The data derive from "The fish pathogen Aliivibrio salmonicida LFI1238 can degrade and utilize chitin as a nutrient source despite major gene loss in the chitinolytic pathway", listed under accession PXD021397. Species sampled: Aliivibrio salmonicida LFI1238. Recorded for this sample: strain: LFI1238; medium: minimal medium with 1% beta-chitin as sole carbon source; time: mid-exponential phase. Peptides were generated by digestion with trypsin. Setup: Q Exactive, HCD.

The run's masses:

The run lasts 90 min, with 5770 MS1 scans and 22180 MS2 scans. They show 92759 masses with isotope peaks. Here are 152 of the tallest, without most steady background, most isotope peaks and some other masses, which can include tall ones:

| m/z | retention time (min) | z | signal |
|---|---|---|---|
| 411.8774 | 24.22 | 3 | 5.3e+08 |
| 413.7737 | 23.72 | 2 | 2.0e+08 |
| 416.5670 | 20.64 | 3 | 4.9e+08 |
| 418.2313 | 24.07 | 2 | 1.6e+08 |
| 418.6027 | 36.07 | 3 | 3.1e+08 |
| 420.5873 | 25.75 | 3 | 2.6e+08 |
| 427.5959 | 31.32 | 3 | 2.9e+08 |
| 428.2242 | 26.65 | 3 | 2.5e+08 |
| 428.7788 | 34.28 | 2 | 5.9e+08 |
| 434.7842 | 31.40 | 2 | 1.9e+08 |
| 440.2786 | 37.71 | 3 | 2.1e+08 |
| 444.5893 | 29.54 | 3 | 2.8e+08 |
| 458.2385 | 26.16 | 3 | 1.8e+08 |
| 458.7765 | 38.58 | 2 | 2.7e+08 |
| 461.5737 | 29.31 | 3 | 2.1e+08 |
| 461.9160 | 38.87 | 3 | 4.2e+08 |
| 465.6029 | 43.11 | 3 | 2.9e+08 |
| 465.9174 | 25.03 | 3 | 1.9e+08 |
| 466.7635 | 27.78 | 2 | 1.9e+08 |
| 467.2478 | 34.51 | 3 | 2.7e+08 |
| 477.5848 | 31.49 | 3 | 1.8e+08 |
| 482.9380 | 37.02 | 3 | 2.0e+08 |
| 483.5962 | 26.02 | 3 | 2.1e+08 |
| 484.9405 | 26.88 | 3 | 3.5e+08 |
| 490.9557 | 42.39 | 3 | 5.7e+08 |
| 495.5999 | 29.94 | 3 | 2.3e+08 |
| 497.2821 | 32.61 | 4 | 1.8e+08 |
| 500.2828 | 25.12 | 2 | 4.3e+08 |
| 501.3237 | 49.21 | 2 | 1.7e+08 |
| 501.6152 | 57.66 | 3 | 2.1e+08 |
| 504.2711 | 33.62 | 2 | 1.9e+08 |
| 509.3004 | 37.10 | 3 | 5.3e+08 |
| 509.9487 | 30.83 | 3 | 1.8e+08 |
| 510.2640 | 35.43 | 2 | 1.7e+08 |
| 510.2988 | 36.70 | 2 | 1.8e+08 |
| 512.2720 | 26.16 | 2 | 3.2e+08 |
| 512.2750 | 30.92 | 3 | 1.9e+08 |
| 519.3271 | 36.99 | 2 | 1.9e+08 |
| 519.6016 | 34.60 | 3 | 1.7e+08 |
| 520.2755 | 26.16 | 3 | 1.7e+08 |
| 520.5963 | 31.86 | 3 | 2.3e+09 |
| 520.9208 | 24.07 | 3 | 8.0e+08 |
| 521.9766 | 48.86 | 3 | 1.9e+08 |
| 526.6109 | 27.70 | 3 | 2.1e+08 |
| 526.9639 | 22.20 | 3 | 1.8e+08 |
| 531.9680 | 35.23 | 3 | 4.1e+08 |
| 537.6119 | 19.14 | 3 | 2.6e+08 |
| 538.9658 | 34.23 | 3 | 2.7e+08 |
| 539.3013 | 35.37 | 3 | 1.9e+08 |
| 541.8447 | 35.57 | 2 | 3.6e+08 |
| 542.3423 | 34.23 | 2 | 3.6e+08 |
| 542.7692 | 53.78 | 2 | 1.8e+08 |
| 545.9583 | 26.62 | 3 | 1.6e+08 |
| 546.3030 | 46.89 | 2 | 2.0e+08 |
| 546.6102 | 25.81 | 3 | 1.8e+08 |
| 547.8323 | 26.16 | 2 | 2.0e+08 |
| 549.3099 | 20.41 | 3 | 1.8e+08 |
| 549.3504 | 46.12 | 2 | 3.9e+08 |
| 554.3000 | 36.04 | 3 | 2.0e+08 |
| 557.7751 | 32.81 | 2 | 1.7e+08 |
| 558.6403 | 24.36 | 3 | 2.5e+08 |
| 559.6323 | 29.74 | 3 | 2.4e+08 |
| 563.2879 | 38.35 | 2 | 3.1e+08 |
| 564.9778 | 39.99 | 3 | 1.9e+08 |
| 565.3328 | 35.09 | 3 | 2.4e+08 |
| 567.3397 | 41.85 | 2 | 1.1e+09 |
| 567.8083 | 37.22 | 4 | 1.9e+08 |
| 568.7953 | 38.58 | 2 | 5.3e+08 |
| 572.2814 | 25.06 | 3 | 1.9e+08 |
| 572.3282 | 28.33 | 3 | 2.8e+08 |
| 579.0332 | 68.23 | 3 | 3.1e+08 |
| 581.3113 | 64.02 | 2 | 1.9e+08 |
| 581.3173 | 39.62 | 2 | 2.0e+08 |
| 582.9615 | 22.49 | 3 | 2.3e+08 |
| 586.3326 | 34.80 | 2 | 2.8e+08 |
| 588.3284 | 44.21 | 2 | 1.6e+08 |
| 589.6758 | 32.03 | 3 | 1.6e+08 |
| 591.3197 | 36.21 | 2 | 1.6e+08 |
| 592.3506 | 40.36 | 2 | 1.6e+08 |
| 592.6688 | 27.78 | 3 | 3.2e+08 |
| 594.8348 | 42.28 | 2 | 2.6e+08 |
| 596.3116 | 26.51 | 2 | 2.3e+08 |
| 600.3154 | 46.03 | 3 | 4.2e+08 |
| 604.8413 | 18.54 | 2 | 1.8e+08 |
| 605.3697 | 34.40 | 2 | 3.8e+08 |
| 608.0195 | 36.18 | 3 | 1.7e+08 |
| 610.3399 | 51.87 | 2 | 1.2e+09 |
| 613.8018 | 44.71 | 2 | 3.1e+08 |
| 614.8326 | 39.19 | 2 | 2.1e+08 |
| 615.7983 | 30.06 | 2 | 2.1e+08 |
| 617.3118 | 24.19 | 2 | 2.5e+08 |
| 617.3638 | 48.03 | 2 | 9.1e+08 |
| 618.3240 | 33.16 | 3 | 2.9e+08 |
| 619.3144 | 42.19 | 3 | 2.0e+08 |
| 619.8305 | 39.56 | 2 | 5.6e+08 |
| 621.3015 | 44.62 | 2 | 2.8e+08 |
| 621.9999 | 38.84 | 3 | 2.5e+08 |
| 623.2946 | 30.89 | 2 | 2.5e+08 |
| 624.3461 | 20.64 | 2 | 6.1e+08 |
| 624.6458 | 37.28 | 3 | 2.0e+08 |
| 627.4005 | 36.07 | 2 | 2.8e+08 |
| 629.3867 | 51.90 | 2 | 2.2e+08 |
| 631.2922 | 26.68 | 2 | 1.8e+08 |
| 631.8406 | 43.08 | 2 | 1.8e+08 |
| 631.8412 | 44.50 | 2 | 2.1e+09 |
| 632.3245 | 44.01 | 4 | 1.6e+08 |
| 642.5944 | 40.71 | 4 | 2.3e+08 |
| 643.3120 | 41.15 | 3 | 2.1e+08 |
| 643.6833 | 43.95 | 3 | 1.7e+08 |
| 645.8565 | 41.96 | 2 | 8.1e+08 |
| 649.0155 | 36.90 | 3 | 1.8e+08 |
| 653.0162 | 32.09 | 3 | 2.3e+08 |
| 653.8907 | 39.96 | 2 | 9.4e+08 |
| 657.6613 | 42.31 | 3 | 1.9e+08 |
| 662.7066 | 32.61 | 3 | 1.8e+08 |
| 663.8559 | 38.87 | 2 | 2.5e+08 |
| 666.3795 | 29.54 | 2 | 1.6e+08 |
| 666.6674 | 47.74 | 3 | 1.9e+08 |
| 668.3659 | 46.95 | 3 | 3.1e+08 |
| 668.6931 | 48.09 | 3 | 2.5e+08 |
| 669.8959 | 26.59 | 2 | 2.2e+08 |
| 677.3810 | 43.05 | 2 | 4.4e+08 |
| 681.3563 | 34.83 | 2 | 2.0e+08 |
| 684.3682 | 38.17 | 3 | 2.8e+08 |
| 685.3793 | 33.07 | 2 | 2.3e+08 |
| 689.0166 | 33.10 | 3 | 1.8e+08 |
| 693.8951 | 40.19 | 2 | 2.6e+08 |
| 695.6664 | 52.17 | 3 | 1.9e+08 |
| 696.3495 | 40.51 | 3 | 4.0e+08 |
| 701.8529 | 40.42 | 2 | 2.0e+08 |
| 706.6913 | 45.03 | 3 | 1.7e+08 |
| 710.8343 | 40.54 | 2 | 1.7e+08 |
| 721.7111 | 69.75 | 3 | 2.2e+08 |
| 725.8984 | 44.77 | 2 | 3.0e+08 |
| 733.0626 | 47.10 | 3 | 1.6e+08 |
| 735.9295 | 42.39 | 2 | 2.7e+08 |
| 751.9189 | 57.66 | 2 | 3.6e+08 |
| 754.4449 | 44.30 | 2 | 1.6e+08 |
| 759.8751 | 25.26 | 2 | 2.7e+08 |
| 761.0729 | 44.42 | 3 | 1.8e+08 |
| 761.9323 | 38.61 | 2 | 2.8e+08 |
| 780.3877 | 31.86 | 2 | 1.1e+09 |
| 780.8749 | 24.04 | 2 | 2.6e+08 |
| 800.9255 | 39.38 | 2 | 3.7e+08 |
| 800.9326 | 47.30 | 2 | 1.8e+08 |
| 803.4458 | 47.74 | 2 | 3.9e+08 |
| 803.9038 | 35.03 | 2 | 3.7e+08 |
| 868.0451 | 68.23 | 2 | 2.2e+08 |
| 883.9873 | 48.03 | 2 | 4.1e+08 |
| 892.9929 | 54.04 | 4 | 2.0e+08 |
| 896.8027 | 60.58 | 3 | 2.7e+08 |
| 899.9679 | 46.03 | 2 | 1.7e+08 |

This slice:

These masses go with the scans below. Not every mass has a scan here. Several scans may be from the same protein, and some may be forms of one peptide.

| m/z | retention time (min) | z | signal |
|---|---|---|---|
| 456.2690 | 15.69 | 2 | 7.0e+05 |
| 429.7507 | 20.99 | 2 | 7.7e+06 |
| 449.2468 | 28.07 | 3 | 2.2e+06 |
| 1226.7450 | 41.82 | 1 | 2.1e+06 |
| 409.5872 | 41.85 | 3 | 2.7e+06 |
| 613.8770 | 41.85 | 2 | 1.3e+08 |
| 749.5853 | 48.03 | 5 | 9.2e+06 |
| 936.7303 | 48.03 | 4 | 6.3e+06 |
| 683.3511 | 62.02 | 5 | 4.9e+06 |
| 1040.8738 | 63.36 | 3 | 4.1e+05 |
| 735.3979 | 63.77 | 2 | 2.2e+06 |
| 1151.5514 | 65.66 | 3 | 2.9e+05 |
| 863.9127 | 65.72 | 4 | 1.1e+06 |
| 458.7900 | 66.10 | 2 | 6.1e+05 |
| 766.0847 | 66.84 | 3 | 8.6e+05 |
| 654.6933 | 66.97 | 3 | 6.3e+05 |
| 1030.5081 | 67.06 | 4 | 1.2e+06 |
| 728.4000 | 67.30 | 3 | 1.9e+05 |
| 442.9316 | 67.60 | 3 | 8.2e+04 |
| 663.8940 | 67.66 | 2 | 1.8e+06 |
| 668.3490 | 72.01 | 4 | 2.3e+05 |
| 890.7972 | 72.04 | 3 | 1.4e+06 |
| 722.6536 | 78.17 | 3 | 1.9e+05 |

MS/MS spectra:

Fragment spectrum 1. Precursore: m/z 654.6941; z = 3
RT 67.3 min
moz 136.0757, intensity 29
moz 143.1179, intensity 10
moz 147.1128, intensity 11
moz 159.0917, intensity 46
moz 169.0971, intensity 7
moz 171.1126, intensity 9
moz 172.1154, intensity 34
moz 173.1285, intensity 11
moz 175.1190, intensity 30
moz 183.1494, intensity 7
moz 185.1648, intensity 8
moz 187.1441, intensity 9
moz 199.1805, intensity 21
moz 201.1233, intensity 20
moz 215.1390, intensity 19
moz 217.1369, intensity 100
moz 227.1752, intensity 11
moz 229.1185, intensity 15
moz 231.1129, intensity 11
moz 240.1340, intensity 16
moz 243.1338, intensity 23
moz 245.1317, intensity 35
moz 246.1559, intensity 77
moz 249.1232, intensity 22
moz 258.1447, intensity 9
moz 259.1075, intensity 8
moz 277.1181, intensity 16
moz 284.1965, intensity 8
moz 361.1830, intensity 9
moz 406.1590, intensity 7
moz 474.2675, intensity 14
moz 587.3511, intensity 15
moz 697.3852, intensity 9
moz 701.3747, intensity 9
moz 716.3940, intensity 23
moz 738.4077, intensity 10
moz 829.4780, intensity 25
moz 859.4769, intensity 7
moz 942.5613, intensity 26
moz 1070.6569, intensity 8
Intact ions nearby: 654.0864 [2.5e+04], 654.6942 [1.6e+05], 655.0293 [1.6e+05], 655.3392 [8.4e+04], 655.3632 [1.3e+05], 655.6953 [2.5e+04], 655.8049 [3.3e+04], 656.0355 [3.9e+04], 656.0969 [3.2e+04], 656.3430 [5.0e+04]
Best hit: MIIEFEEKLLELIDAR 0.99
Peak assignments: 175.1190 y1, 246.1559 y2, 361.1830 y3, 474.2675 y4, 587.3511 y5, 716.3940 y6, 829.4780 y7, 942.5613 y8, 1070.6569 y9, 738.4077 y12++, 859.4769 y14++, 245.1317 b2, 217.1369 a2, 199.1805 internal II-CO, 201.1233 internal ID-CO, 215.1390 internal IE-CO, 227.1752 internal II, 229.1185 internal ID, 240.1340 internal EK-H2O, 243.1338 internal IE, 249.1232 internal EF-CO, 258.1447 internal EK, 259.1075 internal EF-H2O, 277.1181 internal EF, 406.1590 internal EFE

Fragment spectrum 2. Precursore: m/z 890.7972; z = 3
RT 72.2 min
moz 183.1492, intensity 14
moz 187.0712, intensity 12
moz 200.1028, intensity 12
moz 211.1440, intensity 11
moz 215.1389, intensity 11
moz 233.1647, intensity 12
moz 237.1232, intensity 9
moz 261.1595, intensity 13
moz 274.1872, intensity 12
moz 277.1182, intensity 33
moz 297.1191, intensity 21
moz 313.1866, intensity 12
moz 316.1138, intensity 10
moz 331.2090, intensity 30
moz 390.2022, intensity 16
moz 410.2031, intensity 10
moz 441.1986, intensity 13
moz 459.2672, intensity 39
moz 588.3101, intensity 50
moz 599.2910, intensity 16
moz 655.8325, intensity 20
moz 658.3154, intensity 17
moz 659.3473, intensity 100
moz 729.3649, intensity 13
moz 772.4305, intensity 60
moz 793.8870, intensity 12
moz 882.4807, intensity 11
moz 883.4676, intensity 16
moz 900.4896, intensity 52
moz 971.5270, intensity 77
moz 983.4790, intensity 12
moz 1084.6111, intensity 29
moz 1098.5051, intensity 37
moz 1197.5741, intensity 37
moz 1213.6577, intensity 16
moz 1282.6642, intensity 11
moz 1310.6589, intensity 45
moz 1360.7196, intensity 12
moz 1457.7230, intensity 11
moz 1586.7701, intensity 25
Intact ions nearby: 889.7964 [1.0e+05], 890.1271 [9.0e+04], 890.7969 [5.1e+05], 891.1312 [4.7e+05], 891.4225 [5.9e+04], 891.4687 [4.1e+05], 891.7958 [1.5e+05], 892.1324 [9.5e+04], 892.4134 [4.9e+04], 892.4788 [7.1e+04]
Best hit: GEEVSRPLDDVLFEIAQLAEQGVR 0.99
Peak assignments: 274.1872 y2, 331.2090 y3, 459.2672 y4, 588.3101 y5, 659.3473 y6, 772.4305 y7, 900.4896 y8, 971.5270 y9, 1084.6111 y10, 1213.6577 y11, 1360.7196 y12, 187.0712 b2, 316.1138 b3, 658.3154 b6, 983.4790 b9, 1098.5051 b10, 1197.5741 b11, 599.2910 b11++, 1310.6589 b12, 655.8325 b12++, 1457.7230 b13, 729.3649 b13++, 1586.7701 b14, 793.8870 b14++, 882.4807 y8-H2O, 883.4676 y8-NH3, 1282.6642 a12, 183.1492 internal PL-CO, 200.1028 internal AQ, 211.1440 internal PL, 233.1647 internal LF-CO, 261.1595 internal LF, 277.1182 internal FE, 313.1866 internal IAQ, 390.2022 internal LFE, 441.1986 internal PLDD

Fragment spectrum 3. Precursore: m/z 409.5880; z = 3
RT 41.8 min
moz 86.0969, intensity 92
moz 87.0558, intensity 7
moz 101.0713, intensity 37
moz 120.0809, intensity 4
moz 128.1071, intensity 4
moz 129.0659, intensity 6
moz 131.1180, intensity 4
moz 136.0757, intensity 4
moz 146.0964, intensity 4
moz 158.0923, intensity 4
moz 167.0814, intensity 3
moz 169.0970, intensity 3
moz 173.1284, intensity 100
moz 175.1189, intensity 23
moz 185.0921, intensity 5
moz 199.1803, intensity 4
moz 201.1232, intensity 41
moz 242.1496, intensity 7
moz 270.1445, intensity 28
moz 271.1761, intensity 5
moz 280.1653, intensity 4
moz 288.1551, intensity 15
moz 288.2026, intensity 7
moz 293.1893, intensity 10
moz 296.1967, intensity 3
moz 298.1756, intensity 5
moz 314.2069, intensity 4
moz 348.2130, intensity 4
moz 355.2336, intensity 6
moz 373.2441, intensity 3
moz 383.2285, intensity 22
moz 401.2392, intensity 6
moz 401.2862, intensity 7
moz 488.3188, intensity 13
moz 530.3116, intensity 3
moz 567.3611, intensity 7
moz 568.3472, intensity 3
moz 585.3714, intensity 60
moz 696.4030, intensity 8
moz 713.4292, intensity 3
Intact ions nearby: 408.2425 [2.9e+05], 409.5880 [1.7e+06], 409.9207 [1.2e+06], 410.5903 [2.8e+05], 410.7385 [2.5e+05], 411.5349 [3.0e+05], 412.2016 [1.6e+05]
Best hit: SLSIIQPSLLR 0.99
Peak assignments: 175.1189 y1, 288.2026 y2, 401.2862 y3, 488.3188 y4, 585.3714 y5, 293.1893 y5++, 713.4292 y6, 201.1232 b2, 288.1551 b3, 401.2392 b4, 158.0923 y1-NH3, 271.1761 y2-NH3, 567.3611 y5-H2O, 568.3472 y5-NH3, 696.4030 y6-NH3, 348.2130 y6-H2O++, 270.1445 b3-H2O, 383.2285 b4-H2O, 173.1284 a2, 373.2441 a4, 167.0814 internal PS-H2O, 185.0921 internal PS, 242.1496 internal IQ, 280.1653 internal PSL-H2O, 296.1967 internal LSI-H2O, 298.1756 internal PSL, 314.2069 internal LSI, 355.2336 internal IIQ, 86.0969 imm. L/I, 101.0713 imm. Q

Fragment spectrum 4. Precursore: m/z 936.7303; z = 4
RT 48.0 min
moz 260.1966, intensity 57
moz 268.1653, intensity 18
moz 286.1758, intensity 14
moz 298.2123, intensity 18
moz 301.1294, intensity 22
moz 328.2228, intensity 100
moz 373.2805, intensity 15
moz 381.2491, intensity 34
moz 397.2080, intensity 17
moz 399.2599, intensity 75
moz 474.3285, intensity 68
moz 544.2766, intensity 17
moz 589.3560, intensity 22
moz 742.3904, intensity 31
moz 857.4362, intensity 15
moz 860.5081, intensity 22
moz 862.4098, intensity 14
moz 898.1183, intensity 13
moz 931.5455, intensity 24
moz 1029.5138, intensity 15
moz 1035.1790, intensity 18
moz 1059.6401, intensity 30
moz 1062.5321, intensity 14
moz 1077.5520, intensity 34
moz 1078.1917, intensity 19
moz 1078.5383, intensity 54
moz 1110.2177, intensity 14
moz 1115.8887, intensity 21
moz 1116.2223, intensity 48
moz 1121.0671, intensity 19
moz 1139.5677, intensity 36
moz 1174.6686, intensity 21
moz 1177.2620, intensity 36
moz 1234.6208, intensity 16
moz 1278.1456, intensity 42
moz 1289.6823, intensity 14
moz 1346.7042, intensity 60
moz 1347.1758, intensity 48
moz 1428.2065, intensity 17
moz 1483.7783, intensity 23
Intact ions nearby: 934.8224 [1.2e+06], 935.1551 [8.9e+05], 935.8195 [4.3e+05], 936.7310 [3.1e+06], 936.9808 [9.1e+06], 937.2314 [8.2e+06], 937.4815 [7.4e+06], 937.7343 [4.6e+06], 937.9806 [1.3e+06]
Best hit: TIIAIETFYHSLNSPTELTEHGDDKASAIDTIIK 0.99
Peak assignments: 260.1966 y2, 373.2805 y3, 474.3285 y4, 589.3560 y5, 860.5081 y8, 931.5455 y9, 1059.6401 y10, 1174.6686 y11, 1346.7042 y13, 1483.7783 y14, 742.3904 y14++, 857.4362 y16++, 1077.5520 y20++, 1121.0671 y21++, 1234.6208 y23++, 1278.1456 y24++, 898.1183 y25+++, 1428.2065 y26++, 1035.1790 y28+++, 1078.1917 y29+++, 1115.8887 y30+++, 1139.5677 y31+++, 1177.2620 y32+++, 328.2228 b3, 399.2599 b4, 286.1758 y5-H2O++, 381.2491 b4-H2O, 298.2123 internal IIA, 301.1294 internal YH, 1116.2223 y30+++ iso1

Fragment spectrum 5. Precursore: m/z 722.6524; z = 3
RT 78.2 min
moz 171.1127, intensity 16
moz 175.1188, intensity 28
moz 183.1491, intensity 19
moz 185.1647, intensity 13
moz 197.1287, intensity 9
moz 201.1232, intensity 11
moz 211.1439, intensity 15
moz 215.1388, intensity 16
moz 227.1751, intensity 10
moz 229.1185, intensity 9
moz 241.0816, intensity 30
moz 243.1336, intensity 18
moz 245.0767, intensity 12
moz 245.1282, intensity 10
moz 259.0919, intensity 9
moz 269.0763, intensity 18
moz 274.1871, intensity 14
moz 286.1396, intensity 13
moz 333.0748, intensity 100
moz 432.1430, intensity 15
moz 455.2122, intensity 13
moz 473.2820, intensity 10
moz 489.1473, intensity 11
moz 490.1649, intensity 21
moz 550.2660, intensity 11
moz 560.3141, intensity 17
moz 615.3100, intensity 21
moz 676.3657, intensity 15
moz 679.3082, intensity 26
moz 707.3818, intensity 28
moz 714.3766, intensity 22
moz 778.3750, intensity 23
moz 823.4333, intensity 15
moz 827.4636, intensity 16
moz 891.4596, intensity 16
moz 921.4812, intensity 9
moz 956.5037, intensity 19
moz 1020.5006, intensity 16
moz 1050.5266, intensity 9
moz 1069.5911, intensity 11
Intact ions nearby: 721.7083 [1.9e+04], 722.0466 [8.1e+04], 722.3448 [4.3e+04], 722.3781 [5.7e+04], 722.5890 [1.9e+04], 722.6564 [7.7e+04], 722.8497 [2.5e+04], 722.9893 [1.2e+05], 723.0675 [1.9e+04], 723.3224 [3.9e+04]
Best hit: unassigned

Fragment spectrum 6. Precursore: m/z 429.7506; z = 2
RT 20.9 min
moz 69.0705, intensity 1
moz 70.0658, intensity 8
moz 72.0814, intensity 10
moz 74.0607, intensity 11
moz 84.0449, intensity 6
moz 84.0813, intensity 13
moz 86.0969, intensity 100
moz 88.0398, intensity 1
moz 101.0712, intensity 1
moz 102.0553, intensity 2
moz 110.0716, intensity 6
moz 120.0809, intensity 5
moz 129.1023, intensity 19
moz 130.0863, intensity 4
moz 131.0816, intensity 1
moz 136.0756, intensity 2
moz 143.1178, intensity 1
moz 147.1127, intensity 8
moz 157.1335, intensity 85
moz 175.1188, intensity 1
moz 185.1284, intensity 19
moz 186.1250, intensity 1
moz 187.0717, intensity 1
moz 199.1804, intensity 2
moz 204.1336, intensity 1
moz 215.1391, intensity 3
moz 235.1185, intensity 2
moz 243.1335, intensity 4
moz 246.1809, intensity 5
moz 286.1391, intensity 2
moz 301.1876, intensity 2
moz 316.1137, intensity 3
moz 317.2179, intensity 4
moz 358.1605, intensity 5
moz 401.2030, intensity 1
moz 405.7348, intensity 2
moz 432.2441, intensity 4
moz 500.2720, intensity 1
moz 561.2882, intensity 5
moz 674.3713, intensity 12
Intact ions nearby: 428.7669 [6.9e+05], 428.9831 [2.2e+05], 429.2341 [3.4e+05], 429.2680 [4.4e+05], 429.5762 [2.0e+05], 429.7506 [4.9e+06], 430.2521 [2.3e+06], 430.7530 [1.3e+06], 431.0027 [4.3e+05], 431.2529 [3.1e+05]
Best hit: AILEDAVK 0.99
Peak assignments: 147.1127 y1, 246.1809 y2, 317.2179 y3, 432.2441 y4, 561.2882 y5, 674.3713 y6, 185.1284 b2, 129.1023 y1-H2O, 130.0863 y1-NH3, 157.1335 a2, 187.0717 internal DA, 215.1391 internal LE-CO, 243.1335 internal LE, 286.1391 internal DAV, 316.1137 internal EDA, 358.1605 internal LED, 72.0814 imm. V, 84.0449 imm. E-H2O, 84.0813 imm. K-NH3, 86.0969 imm. L/I, 88.0398 imm. D, 102.0553 imm. E

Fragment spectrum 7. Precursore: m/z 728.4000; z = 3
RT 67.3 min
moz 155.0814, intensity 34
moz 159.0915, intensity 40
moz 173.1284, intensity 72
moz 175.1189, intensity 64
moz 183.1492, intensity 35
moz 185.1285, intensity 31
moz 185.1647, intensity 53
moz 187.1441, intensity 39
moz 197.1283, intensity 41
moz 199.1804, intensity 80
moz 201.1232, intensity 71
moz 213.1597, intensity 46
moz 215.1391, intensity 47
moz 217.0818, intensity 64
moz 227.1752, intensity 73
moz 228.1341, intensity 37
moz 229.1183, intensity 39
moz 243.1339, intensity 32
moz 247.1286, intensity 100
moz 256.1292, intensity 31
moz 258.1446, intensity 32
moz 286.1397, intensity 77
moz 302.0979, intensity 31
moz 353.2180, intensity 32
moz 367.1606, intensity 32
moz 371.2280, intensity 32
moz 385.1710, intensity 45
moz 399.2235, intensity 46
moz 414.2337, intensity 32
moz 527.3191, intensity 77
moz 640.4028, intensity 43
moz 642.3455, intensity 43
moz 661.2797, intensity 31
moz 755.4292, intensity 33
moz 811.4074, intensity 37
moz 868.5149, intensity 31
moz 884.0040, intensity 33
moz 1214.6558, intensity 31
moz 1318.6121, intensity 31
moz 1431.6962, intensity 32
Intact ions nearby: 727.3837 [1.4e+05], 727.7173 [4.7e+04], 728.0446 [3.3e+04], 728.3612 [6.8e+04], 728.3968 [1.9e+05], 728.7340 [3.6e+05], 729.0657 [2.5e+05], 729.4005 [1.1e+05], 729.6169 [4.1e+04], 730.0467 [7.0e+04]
Best hit: none found

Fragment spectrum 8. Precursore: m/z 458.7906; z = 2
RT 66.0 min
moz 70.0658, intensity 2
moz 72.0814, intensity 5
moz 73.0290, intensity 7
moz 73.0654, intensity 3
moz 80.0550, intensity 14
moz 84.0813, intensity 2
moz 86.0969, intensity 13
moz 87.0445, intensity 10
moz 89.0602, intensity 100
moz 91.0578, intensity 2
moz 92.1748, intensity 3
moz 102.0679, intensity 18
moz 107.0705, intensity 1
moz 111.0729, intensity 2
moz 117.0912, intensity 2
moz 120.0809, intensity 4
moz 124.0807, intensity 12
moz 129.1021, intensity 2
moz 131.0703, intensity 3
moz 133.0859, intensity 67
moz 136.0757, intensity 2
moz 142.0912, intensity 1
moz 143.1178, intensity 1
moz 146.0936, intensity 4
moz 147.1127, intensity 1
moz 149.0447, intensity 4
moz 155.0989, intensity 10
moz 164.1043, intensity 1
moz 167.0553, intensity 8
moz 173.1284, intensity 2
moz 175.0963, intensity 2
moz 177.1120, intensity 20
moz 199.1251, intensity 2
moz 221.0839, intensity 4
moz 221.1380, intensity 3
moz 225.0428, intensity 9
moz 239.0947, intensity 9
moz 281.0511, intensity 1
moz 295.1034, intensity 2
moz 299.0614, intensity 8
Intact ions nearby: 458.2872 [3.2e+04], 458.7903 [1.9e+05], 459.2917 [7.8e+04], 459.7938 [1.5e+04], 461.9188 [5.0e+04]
Best hit: no peptide assigned

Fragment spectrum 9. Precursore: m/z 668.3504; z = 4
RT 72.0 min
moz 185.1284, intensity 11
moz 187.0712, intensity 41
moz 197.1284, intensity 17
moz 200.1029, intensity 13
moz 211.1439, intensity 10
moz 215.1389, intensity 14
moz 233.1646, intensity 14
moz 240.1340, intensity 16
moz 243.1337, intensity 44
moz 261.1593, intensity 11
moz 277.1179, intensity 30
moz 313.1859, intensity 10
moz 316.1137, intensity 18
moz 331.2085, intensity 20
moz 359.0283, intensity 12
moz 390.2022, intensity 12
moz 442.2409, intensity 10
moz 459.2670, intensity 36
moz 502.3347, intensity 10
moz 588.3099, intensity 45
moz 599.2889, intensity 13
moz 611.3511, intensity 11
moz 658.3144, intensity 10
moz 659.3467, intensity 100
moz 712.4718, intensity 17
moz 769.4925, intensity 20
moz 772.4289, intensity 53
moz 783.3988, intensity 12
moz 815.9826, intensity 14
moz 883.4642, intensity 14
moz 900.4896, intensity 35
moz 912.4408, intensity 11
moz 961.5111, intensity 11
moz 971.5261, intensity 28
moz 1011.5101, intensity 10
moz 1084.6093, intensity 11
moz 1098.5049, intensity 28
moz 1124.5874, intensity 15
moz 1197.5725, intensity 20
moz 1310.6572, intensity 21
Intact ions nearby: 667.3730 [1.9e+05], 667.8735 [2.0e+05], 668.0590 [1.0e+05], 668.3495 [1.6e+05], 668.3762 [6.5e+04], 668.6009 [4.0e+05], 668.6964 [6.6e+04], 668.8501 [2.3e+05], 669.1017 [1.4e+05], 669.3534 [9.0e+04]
Same neutral mass as scan 2, in a different charge state and at about the same time. Recurring here: that scan's y3, y4, y5, y6, y7, y8, y9 and y10.
Best hit: GEEVSRPLDDVLFEIAQLAEQGVR 0.99
Peak assignments: 331.2085 y3, 459.2670 y4, 588.3099 y5, 659.3467 y6, 772.4289 y7, 900.4896 y8, 971.5261 y9, 1084.6093 y10, 187.0712 b2, 316.1137 b3, 658.3144 b6, 1098.5049 b10, 1197.5725 b11, 599.2889 b11++, 1310.6572 b12, 442.2409 y4-NH3, 883.4642 y8-NH3, 185.1284 internal IA, 200.1029 internal AQ, 211.1439 internal PL, 215.1389 internal EI-CO, 233.1646 internal LF-CO, 243.1337 internal EI, 261.1593 internal LF, 277.1179 internal FE, 313.1859 internal IAQ, 390.2022 internal LFE

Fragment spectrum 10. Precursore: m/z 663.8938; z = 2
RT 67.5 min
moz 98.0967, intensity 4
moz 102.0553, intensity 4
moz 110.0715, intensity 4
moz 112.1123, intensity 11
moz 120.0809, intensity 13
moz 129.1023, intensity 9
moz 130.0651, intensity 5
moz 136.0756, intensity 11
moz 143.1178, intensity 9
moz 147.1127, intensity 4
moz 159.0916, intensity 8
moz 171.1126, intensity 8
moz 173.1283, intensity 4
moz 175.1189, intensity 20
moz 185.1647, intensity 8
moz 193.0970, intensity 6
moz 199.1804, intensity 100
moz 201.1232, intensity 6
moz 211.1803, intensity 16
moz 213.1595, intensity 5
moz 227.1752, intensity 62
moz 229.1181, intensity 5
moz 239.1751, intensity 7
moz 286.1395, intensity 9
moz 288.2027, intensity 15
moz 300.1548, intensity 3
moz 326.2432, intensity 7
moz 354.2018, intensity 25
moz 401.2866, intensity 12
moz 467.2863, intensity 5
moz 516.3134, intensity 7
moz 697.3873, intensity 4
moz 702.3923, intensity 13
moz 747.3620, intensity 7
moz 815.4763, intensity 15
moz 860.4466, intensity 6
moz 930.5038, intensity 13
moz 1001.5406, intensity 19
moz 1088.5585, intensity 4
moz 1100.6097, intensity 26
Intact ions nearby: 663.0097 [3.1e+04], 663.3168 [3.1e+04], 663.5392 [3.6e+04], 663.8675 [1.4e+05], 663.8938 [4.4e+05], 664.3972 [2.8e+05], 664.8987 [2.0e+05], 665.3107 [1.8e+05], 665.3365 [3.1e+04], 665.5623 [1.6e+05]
Best hit: IIVADLWDLLR 0.99
Peak assignments: 175.1189 y1, 288.2027 y2, 401.2866 y3, 516.3134 y4, 702.3923 y5, 815.4763 y6, 930.5038 y7, 1001.5406 y8, 1100.6097 y9, 227.1752 b2, 326.2432 b3, 199.1804 a2, 143.1178 internal VA-CO, 171.1126 internal VA, 185.1647 internal IV-CO, 201.1232 internal DL-CO, 213.1595 internal IV, 229.1181 internal DL, 286.1395 internal VAD, 300.1548 internal ADL, 159.0916 imm. W

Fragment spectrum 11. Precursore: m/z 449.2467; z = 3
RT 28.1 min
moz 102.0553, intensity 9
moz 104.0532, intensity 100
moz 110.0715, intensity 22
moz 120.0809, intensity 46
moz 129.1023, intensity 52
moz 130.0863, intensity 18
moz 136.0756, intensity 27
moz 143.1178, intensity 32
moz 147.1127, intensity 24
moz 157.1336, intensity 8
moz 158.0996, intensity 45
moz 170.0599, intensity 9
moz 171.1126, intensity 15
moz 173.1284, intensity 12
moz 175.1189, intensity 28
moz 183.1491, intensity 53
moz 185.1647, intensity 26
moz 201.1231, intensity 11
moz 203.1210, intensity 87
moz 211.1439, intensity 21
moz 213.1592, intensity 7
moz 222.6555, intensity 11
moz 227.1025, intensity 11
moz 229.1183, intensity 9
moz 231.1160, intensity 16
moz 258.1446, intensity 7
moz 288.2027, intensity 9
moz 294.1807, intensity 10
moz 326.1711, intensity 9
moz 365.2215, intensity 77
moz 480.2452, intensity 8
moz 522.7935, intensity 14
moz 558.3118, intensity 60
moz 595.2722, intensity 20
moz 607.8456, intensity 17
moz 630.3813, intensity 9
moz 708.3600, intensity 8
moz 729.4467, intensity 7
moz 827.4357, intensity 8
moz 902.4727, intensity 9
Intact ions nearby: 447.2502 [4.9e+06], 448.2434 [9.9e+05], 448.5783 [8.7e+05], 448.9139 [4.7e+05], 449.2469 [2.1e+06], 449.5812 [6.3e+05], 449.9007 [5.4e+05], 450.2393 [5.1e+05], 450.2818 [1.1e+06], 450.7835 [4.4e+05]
Best hit: MVASIDGIDRLR 0.99
Peak assignments: 175.1189 y1, 288.2027 y2, 222.6555 y3++, 365.2215 y6++, 522.7935 y9++, 558.3118 y10++, 607.8456 y11++, 231.1160 b2, 827.4357 y7-NH3, 203.1210 a2, 143.1178 internal VA-CO, 171.1126 internal VA, 173.1284 internal SI-CO, 201.1231 internal SI, 229.1183 internal ID, 258.1446 internal VAS, 104.0532 imm. M

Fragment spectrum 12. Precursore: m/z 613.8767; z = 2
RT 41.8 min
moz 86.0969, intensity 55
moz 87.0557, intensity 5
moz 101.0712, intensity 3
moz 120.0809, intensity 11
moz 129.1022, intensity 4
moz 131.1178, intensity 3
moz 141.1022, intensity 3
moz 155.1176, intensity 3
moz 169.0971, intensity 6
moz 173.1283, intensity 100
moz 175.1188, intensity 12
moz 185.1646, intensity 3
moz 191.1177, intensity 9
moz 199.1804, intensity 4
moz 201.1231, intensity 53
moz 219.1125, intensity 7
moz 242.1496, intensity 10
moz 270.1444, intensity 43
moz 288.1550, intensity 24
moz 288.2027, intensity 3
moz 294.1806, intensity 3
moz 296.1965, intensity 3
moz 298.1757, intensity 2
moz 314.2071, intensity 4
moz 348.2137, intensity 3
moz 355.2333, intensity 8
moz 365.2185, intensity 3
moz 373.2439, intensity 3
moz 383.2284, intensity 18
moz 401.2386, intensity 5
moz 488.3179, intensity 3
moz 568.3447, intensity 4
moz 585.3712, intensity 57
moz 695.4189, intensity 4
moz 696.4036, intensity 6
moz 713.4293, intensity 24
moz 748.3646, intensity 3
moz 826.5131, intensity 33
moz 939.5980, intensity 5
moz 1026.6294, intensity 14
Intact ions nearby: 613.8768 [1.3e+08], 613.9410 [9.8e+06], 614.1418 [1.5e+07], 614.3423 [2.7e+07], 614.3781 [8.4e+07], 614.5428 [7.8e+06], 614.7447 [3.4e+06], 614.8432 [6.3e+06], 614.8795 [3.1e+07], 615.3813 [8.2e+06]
The same neutral mass as scan 3, at another charge and at about the same time. Shared peaks include that scan's b2, b3, b4, y1, y2, y4, y5 and y6.
Best hit: SLSIIQPSLLR 0.99
Peak assignments: 175.1188 y1, 288.2027 y2, 488.3179 y4, 585.3712 y5, 713.4293 y6, 826.5131 y7, 939.5980 y8, 1026.6294 y9, 201.1231 b2, 288.1550 b3, 401.2386 b4, 568.3447 y5-NH3, 695.4189 y6-H2O, 696.4036 y6-NH3, 348.2137 y6-H2O++, 270.1444 b3-H2O, 383.2284 b4-H2O, 173.1283 a2, 373.2439 a4, 242.1496 internal IQ, 296.1965 internal LSI-H2O, 298.1757 internal PSL, 314.2071 internal LSI, 355.2333 internal IIQ, 86.0969 imm. L/I, 101.0712 imm. Q

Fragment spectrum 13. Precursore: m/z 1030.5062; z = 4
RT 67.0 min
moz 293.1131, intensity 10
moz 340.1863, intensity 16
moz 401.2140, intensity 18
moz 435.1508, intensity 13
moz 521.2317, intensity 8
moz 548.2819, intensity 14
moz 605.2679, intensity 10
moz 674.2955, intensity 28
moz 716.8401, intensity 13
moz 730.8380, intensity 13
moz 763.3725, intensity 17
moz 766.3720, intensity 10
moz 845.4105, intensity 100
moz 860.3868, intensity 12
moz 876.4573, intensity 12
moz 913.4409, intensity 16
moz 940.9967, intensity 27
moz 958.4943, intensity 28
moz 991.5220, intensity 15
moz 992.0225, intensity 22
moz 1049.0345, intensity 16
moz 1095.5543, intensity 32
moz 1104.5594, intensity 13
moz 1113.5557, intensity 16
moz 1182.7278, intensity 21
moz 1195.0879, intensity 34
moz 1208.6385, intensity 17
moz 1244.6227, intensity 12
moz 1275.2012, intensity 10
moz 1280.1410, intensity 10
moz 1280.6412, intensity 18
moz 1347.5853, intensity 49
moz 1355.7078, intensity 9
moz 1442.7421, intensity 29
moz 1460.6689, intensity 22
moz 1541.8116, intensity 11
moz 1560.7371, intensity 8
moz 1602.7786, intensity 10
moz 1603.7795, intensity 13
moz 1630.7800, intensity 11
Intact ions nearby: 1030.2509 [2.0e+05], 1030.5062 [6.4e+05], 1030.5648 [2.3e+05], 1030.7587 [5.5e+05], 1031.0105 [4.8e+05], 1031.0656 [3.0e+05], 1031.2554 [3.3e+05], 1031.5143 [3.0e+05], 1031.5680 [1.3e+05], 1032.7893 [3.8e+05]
Best hit: FTTSHPLEFGDDIVAVYEDTPELVSFLHLPVQSGSDR picked at isotope +1 0.99
Peak assignments: 521.2317 y5, 845.4105 y8, 958.4943 y9, 1095.5543 y10, 548.2819 y10++, 1208.6385 y11, 1355.7078 y12, 1442.7421 y13, 1541.8116 y14, 940.9967 y17++, 991.5220 y18++, 1049.0345 y19++, 1113.5557 y20++, 1195.0879 y21++, 1244.6227 y22++, 1280.1410 y23++, 913.4409 b8, 1347.5853 b12, 674.2955 b12++, 1460.6689 b13, 730.8380 b13++, 1630.7800 b15, 1104.5594 y20-H2O++, 1602.7786 a15, 293.1131 internal YE, 340.1863 internal PLE, 435.1508 internal FGDD, 992.0225 y18++ iso1, 1280.6412 y23++ iso1, 1603.7795 a15 iso1

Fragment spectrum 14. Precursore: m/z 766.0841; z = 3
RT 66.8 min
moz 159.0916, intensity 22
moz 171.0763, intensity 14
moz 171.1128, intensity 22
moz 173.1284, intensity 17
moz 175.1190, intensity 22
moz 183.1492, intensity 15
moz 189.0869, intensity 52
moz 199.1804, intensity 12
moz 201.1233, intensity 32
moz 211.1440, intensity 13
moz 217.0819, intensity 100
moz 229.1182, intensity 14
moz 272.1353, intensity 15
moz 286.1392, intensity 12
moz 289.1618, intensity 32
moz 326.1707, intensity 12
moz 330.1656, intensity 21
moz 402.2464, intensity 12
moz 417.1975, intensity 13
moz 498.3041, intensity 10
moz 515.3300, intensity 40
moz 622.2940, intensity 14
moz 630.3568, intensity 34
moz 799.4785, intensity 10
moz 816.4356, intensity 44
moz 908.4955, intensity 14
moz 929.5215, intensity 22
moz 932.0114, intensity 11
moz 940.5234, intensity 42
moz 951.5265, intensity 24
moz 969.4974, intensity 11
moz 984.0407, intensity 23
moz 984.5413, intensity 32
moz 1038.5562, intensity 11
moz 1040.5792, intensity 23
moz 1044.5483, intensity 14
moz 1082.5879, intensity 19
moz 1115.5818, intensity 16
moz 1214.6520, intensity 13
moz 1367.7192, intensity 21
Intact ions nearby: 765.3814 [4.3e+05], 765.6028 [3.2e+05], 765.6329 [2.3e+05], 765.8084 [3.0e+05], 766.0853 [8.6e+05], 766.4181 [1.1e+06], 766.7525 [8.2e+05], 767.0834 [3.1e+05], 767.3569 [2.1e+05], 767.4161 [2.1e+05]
Best hit: SELSPADRIIVADLWDLLRN 0.99
Peak assignments: 289.1618 y2, 402.2464 y3, 515.3300 y4, 630.3568 y5, 816.4356 y6, 929.5215 y7, 1044.5483 y8, 1115.5818 y9, 1214.6520 y10, 940.5234 y16++, 984.0407 y17++, 1040.5792 y18++, 217.0819 b2, 330.1656 b3, 417.1975 b4, 969.4974 b9, 1082.5879 b10, 1367.7192 b13, 272.1353 y2-NH3, 498.3041 y4-NH3, 932.0114 y16-NH3++, 189.0869 a2, 171.1128 internal VA, 173.1284 internal LS-CO, 201.1233 internal LS, 229.1182 internal DL, 286.1392 internal VAD, 159.0916 imm. W, 984.5413 y17++ iso1

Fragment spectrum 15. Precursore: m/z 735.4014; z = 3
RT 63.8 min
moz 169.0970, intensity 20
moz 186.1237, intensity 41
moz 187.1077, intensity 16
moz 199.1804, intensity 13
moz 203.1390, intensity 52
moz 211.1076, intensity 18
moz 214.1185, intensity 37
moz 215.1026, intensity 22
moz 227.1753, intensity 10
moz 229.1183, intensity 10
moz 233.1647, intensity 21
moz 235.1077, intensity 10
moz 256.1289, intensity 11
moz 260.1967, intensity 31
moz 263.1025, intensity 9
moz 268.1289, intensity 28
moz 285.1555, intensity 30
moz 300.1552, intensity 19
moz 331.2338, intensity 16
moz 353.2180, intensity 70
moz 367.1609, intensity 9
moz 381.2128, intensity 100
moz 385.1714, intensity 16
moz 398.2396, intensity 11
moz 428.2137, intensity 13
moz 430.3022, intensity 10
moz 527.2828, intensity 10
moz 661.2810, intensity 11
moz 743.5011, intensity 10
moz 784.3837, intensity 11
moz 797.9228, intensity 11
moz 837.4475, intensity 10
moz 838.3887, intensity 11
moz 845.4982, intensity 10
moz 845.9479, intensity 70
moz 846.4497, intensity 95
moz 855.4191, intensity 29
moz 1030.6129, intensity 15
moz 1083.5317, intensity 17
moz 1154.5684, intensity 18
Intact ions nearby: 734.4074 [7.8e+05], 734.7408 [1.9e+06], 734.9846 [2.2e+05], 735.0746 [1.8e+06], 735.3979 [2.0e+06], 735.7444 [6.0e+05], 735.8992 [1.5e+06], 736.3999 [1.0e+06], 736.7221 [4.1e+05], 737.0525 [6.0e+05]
Best hit: no confident match

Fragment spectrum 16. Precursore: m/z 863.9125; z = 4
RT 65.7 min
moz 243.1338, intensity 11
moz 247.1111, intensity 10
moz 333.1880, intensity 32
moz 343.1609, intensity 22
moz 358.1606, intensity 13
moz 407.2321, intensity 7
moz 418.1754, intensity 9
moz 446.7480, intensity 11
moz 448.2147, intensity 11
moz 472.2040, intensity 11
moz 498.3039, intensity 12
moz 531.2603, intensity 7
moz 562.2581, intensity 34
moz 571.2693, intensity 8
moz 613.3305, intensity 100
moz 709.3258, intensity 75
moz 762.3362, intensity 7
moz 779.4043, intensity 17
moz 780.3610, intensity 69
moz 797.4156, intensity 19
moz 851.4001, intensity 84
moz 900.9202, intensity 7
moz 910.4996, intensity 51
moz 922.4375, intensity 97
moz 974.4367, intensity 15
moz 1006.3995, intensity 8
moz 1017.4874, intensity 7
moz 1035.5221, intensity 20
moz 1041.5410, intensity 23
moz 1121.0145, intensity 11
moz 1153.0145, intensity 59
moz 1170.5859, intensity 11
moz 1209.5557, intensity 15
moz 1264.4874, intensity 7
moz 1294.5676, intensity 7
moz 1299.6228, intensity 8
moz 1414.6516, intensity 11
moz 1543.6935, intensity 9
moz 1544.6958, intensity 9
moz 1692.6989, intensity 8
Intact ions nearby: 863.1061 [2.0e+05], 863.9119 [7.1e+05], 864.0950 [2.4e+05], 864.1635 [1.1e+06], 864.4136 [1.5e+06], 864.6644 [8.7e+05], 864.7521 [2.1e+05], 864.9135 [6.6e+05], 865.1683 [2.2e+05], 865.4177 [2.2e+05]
Best hit: RVEIDPSLMEEDEKEM(ox)LEDLIAAAFNDASR 0.99
Peak assignments: 333.1880 y3, 448.2147 y4, 562.2581 y5, 709.3258 y6, 780.3610 y7, 851.4001 y8, 922.4375 y9, 1035.5221 y10, 498.3039 b4, 613.3305 b5, 797.4156 b7, 910.4996 b8, 1041.5410 b9, 1170.5859 b10, 1299.6228 b11, 1414.6516 b12, 1543.6935 b13, 900.9202 b15++, 974.4367 b16++, 1153.0145 b19++, 1209.5557 b20++, 779.4043 b7-H2O, 446.7480 b8-H2O++, 243.1338 internal EI, 358.1606 internal EID, 1544.6958 b13 iso1

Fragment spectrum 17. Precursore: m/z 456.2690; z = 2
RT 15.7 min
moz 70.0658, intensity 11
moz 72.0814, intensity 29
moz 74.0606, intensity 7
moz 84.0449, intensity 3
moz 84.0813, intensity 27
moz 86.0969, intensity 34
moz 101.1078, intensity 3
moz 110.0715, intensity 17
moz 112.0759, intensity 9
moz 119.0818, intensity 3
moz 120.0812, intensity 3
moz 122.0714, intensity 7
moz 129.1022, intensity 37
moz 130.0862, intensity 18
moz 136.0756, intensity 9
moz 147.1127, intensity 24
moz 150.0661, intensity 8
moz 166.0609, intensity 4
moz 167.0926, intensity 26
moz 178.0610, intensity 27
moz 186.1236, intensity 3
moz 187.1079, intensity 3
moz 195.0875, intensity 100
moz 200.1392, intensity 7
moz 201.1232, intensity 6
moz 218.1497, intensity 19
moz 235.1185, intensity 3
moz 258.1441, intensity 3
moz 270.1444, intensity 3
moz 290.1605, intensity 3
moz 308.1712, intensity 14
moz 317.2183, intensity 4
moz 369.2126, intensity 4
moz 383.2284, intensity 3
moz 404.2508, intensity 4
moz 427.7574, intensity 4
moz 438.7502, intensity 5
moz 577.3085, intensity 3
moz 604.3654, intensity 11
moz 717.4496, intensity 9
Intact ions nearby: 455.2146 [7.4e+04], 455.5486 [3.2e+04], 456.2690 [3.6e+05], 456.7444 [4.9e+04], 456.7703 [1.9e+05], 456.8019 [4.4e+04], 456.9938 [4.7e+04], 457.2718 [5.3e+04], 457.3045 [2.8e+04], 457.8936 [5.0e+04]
Best hit: GHISLSVAK 0.99
Peak assignments: 147.1127 y1, 218.1497 y2, 317.2183 y3, 404.2508 y4, 604.3654 y6, 717.4496 y7, 427.7574 y8++, 195.0875 b2, 308.1712 b3, 129.1022 y1-H2O, 130.0862 y1-NH3, 200.1392 y2-H2O, 201.1232 y2-NH3, 290.1605 b3-H2O, 577.3085 b6-H2O, 167.0926 a2, 187.1079 internal SV, 258.1441 internal SVA, 72.0814 imm. V, 84.0813 imm. K-NH3, 86.0969 imm. L/I, 101.1078 imm. K, 110.0715 imm. H

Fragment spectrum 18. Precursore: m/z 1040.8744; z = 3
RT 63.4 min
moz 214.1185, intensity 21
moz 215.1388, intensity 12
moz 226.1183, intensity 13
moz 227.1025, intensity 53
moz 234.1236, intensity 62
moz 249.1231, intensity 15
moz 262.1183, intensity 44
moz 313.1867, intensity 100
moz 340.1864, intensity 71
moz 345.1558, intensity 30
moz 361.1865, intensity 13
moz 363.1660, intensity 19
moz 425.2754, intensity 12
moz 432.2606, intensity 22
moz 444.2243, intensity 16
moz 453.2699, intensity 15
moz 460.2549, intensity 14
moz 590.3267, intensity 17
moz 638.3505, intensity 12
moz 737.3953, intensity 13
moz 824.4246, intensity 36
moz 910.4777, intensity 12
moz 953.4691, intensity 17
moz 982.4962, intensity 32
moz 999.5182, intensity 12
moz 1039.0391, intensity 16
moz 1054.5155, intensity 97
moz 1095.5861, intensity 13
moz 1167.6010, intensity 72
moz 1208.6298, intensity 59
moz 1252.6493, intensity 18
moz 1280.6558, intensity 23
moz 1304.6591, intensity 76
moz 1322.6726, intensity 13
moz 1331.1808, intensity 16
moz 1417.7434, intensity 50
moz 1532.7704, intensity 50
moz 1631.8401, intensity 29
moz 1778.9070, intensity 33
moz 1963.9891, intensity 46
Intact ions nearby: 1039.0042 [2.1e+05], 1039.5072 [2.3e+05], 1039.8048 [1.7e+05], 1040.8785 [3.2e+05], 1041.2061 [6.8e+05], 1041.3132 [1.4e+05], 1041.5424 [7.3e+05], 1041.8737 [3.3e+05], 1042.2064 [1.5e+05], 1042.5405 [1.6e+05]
Best hit: VVNFTGSPELIGQFVDLHITESFTNSLR 0.99
Peak assignments: 590.3267 y5, 737.3953 y6, 824.4246 y7, 953.4691 y8, 1054.5155 y9, 1167.6010 y10, 1304.6591 y11, 1417.7434 y12, 1532.7704 y13, 1631.8401 y14, 1778.9070 y15, 1963.9891 y17, 982.4962 y17++, 1039.0391 y18++, 1095.5861 y19++, 1208.6298 y21++, 1280.6558 y23++, 1331.1808 y24++, 313.1867 b3, 460.2549 b4, 1322.6726 y24-NH3++, 432.2606 a4, 214.1185 internal VN, 215.1388 internal IT, 227.1025 internal PE, 234.1236 internal NF-CO, 249.1231 internal FT, 262.1183 internal NF, 340.1864 internal PEL, 345.1558 internal NFT-H2O, 361.1865 internal VNF, 363.1660 internal NFT, 453.2699 internal PELI, 638.3505 internal PELIGQ

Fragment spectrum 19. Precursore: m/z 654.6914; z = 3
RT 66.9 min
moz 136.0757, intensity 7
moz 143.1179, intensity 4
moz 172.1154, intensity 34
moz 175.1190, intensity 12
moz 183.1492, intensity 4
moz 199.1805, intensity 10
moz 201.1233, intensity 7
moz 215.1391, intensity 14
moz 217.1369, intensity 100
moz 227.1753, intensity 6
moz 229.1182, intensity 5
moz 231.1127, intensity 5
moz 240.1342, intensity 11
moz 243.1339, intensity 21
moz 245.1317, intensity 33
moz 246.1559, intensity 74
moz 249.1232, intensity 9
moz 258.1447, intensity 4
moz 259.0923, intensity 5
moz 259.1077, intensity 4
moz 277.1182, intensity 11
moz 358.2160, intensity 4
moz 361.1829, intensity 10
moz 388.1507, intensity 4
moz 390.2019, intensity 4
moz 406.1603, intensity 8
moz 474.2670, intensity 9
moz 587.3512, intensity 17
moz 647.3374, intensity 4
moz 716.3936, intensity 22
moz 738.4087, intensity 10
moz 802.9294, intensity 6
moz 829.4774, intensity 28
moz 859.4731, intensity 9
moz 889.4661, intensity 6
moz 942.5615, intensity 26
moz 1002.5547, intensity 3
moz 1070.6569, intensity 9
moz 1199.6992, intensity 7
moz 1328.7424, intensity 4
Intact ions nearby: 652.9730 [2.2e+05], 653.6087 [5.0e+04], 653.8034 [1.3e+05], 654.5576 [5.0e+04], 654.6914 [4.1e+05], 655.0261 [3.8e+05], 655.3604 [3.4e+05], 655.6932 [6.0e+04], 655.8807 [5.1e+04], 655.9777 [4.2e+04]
Same precursor as scan 1 and at about the same time. Recurring here: scan 1's y4, y5, y6, y7, y8, y9, y12++ and y14++.
Best hit: MIIEFEEKLLELIDAR 0.99
Peak assignments: 175.1190 y1, 246.1559 y2, 361.1829 y3, 474.2670 y4, 587.3512 y5, 716.3936 y6, 829.4774 y7, 942.5615 y8, 1070.6569 y9, 1199.6992 y10, 1328.7424 y11, 738.4087 y12++, 802.9294 y13++, 859.4731 y14++, 245.1317 b2, 358.2160 b3, 217.1369 a2, 199.1805 internal II-CO, 201.1233 internal ID-CO, 215.1391 internal IE-CO, 227.1753 internal II, 229.1182 internal ID, 240.1342 internal EK-H2O, 243.1339 internal IE, 249.1232 internal EF-CO, 258.1447 internal EK, 259.0923 internal EE, 259.1077 internal EF-H2O, 277.1182 internal EF, 388.1507 internal EFE-H2O, 390.2019 internal IEF, 406.1603 internal EFE

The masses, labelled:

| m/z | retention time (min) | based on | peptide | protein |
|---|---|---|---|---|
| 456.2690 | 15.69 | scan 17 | GHISLSVAK | YfcL protein (B6EII7) |
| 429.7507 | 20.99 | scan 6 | AILEDAVK | Iron-containing alcohol dehydrogenase (B6EJ51) |
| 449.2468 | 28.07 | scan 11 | MVASIDGIDRLR | miaB |
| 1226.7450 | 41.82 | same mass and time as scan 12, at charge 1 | SLSIIQPSLLR | Iron-containing alcohol dehydrogenase (B6EJ51) |
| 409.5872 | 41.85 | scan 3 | SLSIIQPSLLR | Iron-containing alcohol dehydrogenase (B6EJ51) |
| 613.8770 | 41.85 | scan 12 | SLSIIQPSLLR | Iron-containing alcohol dehydrogenase (B6EJ51) |
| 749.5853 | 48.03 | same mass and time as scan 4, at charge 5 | TIIAIETFYHSLNSPTELTEHGDDKASAIDTIIK | Iron-containing alcohol dehydrogenase (B6EJ51) |
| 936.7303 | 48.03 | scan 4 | TIIAIETFYHSLNSPTELTEHGDDKASAIDTIIK | Iron-containing alcohol dehydrogenase (B6EJ51) |
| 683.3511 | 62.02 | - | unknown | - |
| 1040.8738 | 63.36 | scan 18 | VVNFTGSPELIGQFVDLHITESFTNSLR | miaB |
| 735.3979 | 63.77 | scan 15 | unknown | - |
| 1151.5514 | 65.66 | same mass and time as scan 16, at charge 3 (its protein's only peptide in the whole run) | RVEIDPSLMEEDEKEM(ox)LEDLIAAAFNDASR | VSAL_I1086 (rests on one peptide) |
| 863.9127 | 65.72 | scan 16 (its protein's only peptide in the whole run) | RVEIDPSLMEEDEKEM(ox)LEDLIAAAFNDASR | VSAL_I1086 (rests on one peptide) |
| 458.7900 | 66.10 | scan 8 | unknown | - |
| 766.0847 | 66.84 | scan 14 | SELSPADRIIVADLWDLLRN | YfcL protein (B6EII7) |
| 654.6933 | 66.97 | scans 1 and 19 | MIIEFEEKLLELIDAR | YfcL protein (B6EII7) |
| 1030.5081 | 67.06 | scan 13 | FTTSHPLEFGDDIVAVYEDTPELVSFLHLPVQSGSDR picked at isotope +1 | miaB |
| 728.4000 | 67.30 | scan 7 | unknown | - |
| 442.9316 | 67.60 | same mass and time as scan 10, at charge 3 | IIVADLWDLLR | YfcL protein (B6EII7) |
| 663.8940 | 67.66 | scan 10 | IIVADLWDLLR | YfcL protein (B6EII7) |
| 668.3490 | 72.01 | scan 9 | GEEVSRPLDDVLFEIAQLAEQGVR | miaB |
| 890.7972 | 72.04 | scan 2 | GEEVSRPLDDVLFEIAQLAEQGVR | miaB |
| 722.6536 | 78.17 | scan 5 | unknown | - |

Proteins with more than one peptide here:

- Scans 1, 10, 14, 17 and 19: 4 peptides of YfcL protein (VSAL_I2172, B6EII7). These scans cover residues 1-16, 33-41 and 66-85 of its 85 residues.
- Scans 2, 9, 11, 13 and 18: 4 peptides of tRNA-2-methylthio-N(6)-dimethylallyladenosine synthase (miaB, B6EIN8). These scans cover residues 171-194, 224-272 and 409-436 of its 474 residues.
- Scans 3, 4, 6 and 12: 3 peptides of Iron-containing alcohol dehydrogenase (VSAL_I1094, B6EJ51). These scans cover residues 279-289, 319-352 and 375-382 of its 382 residues.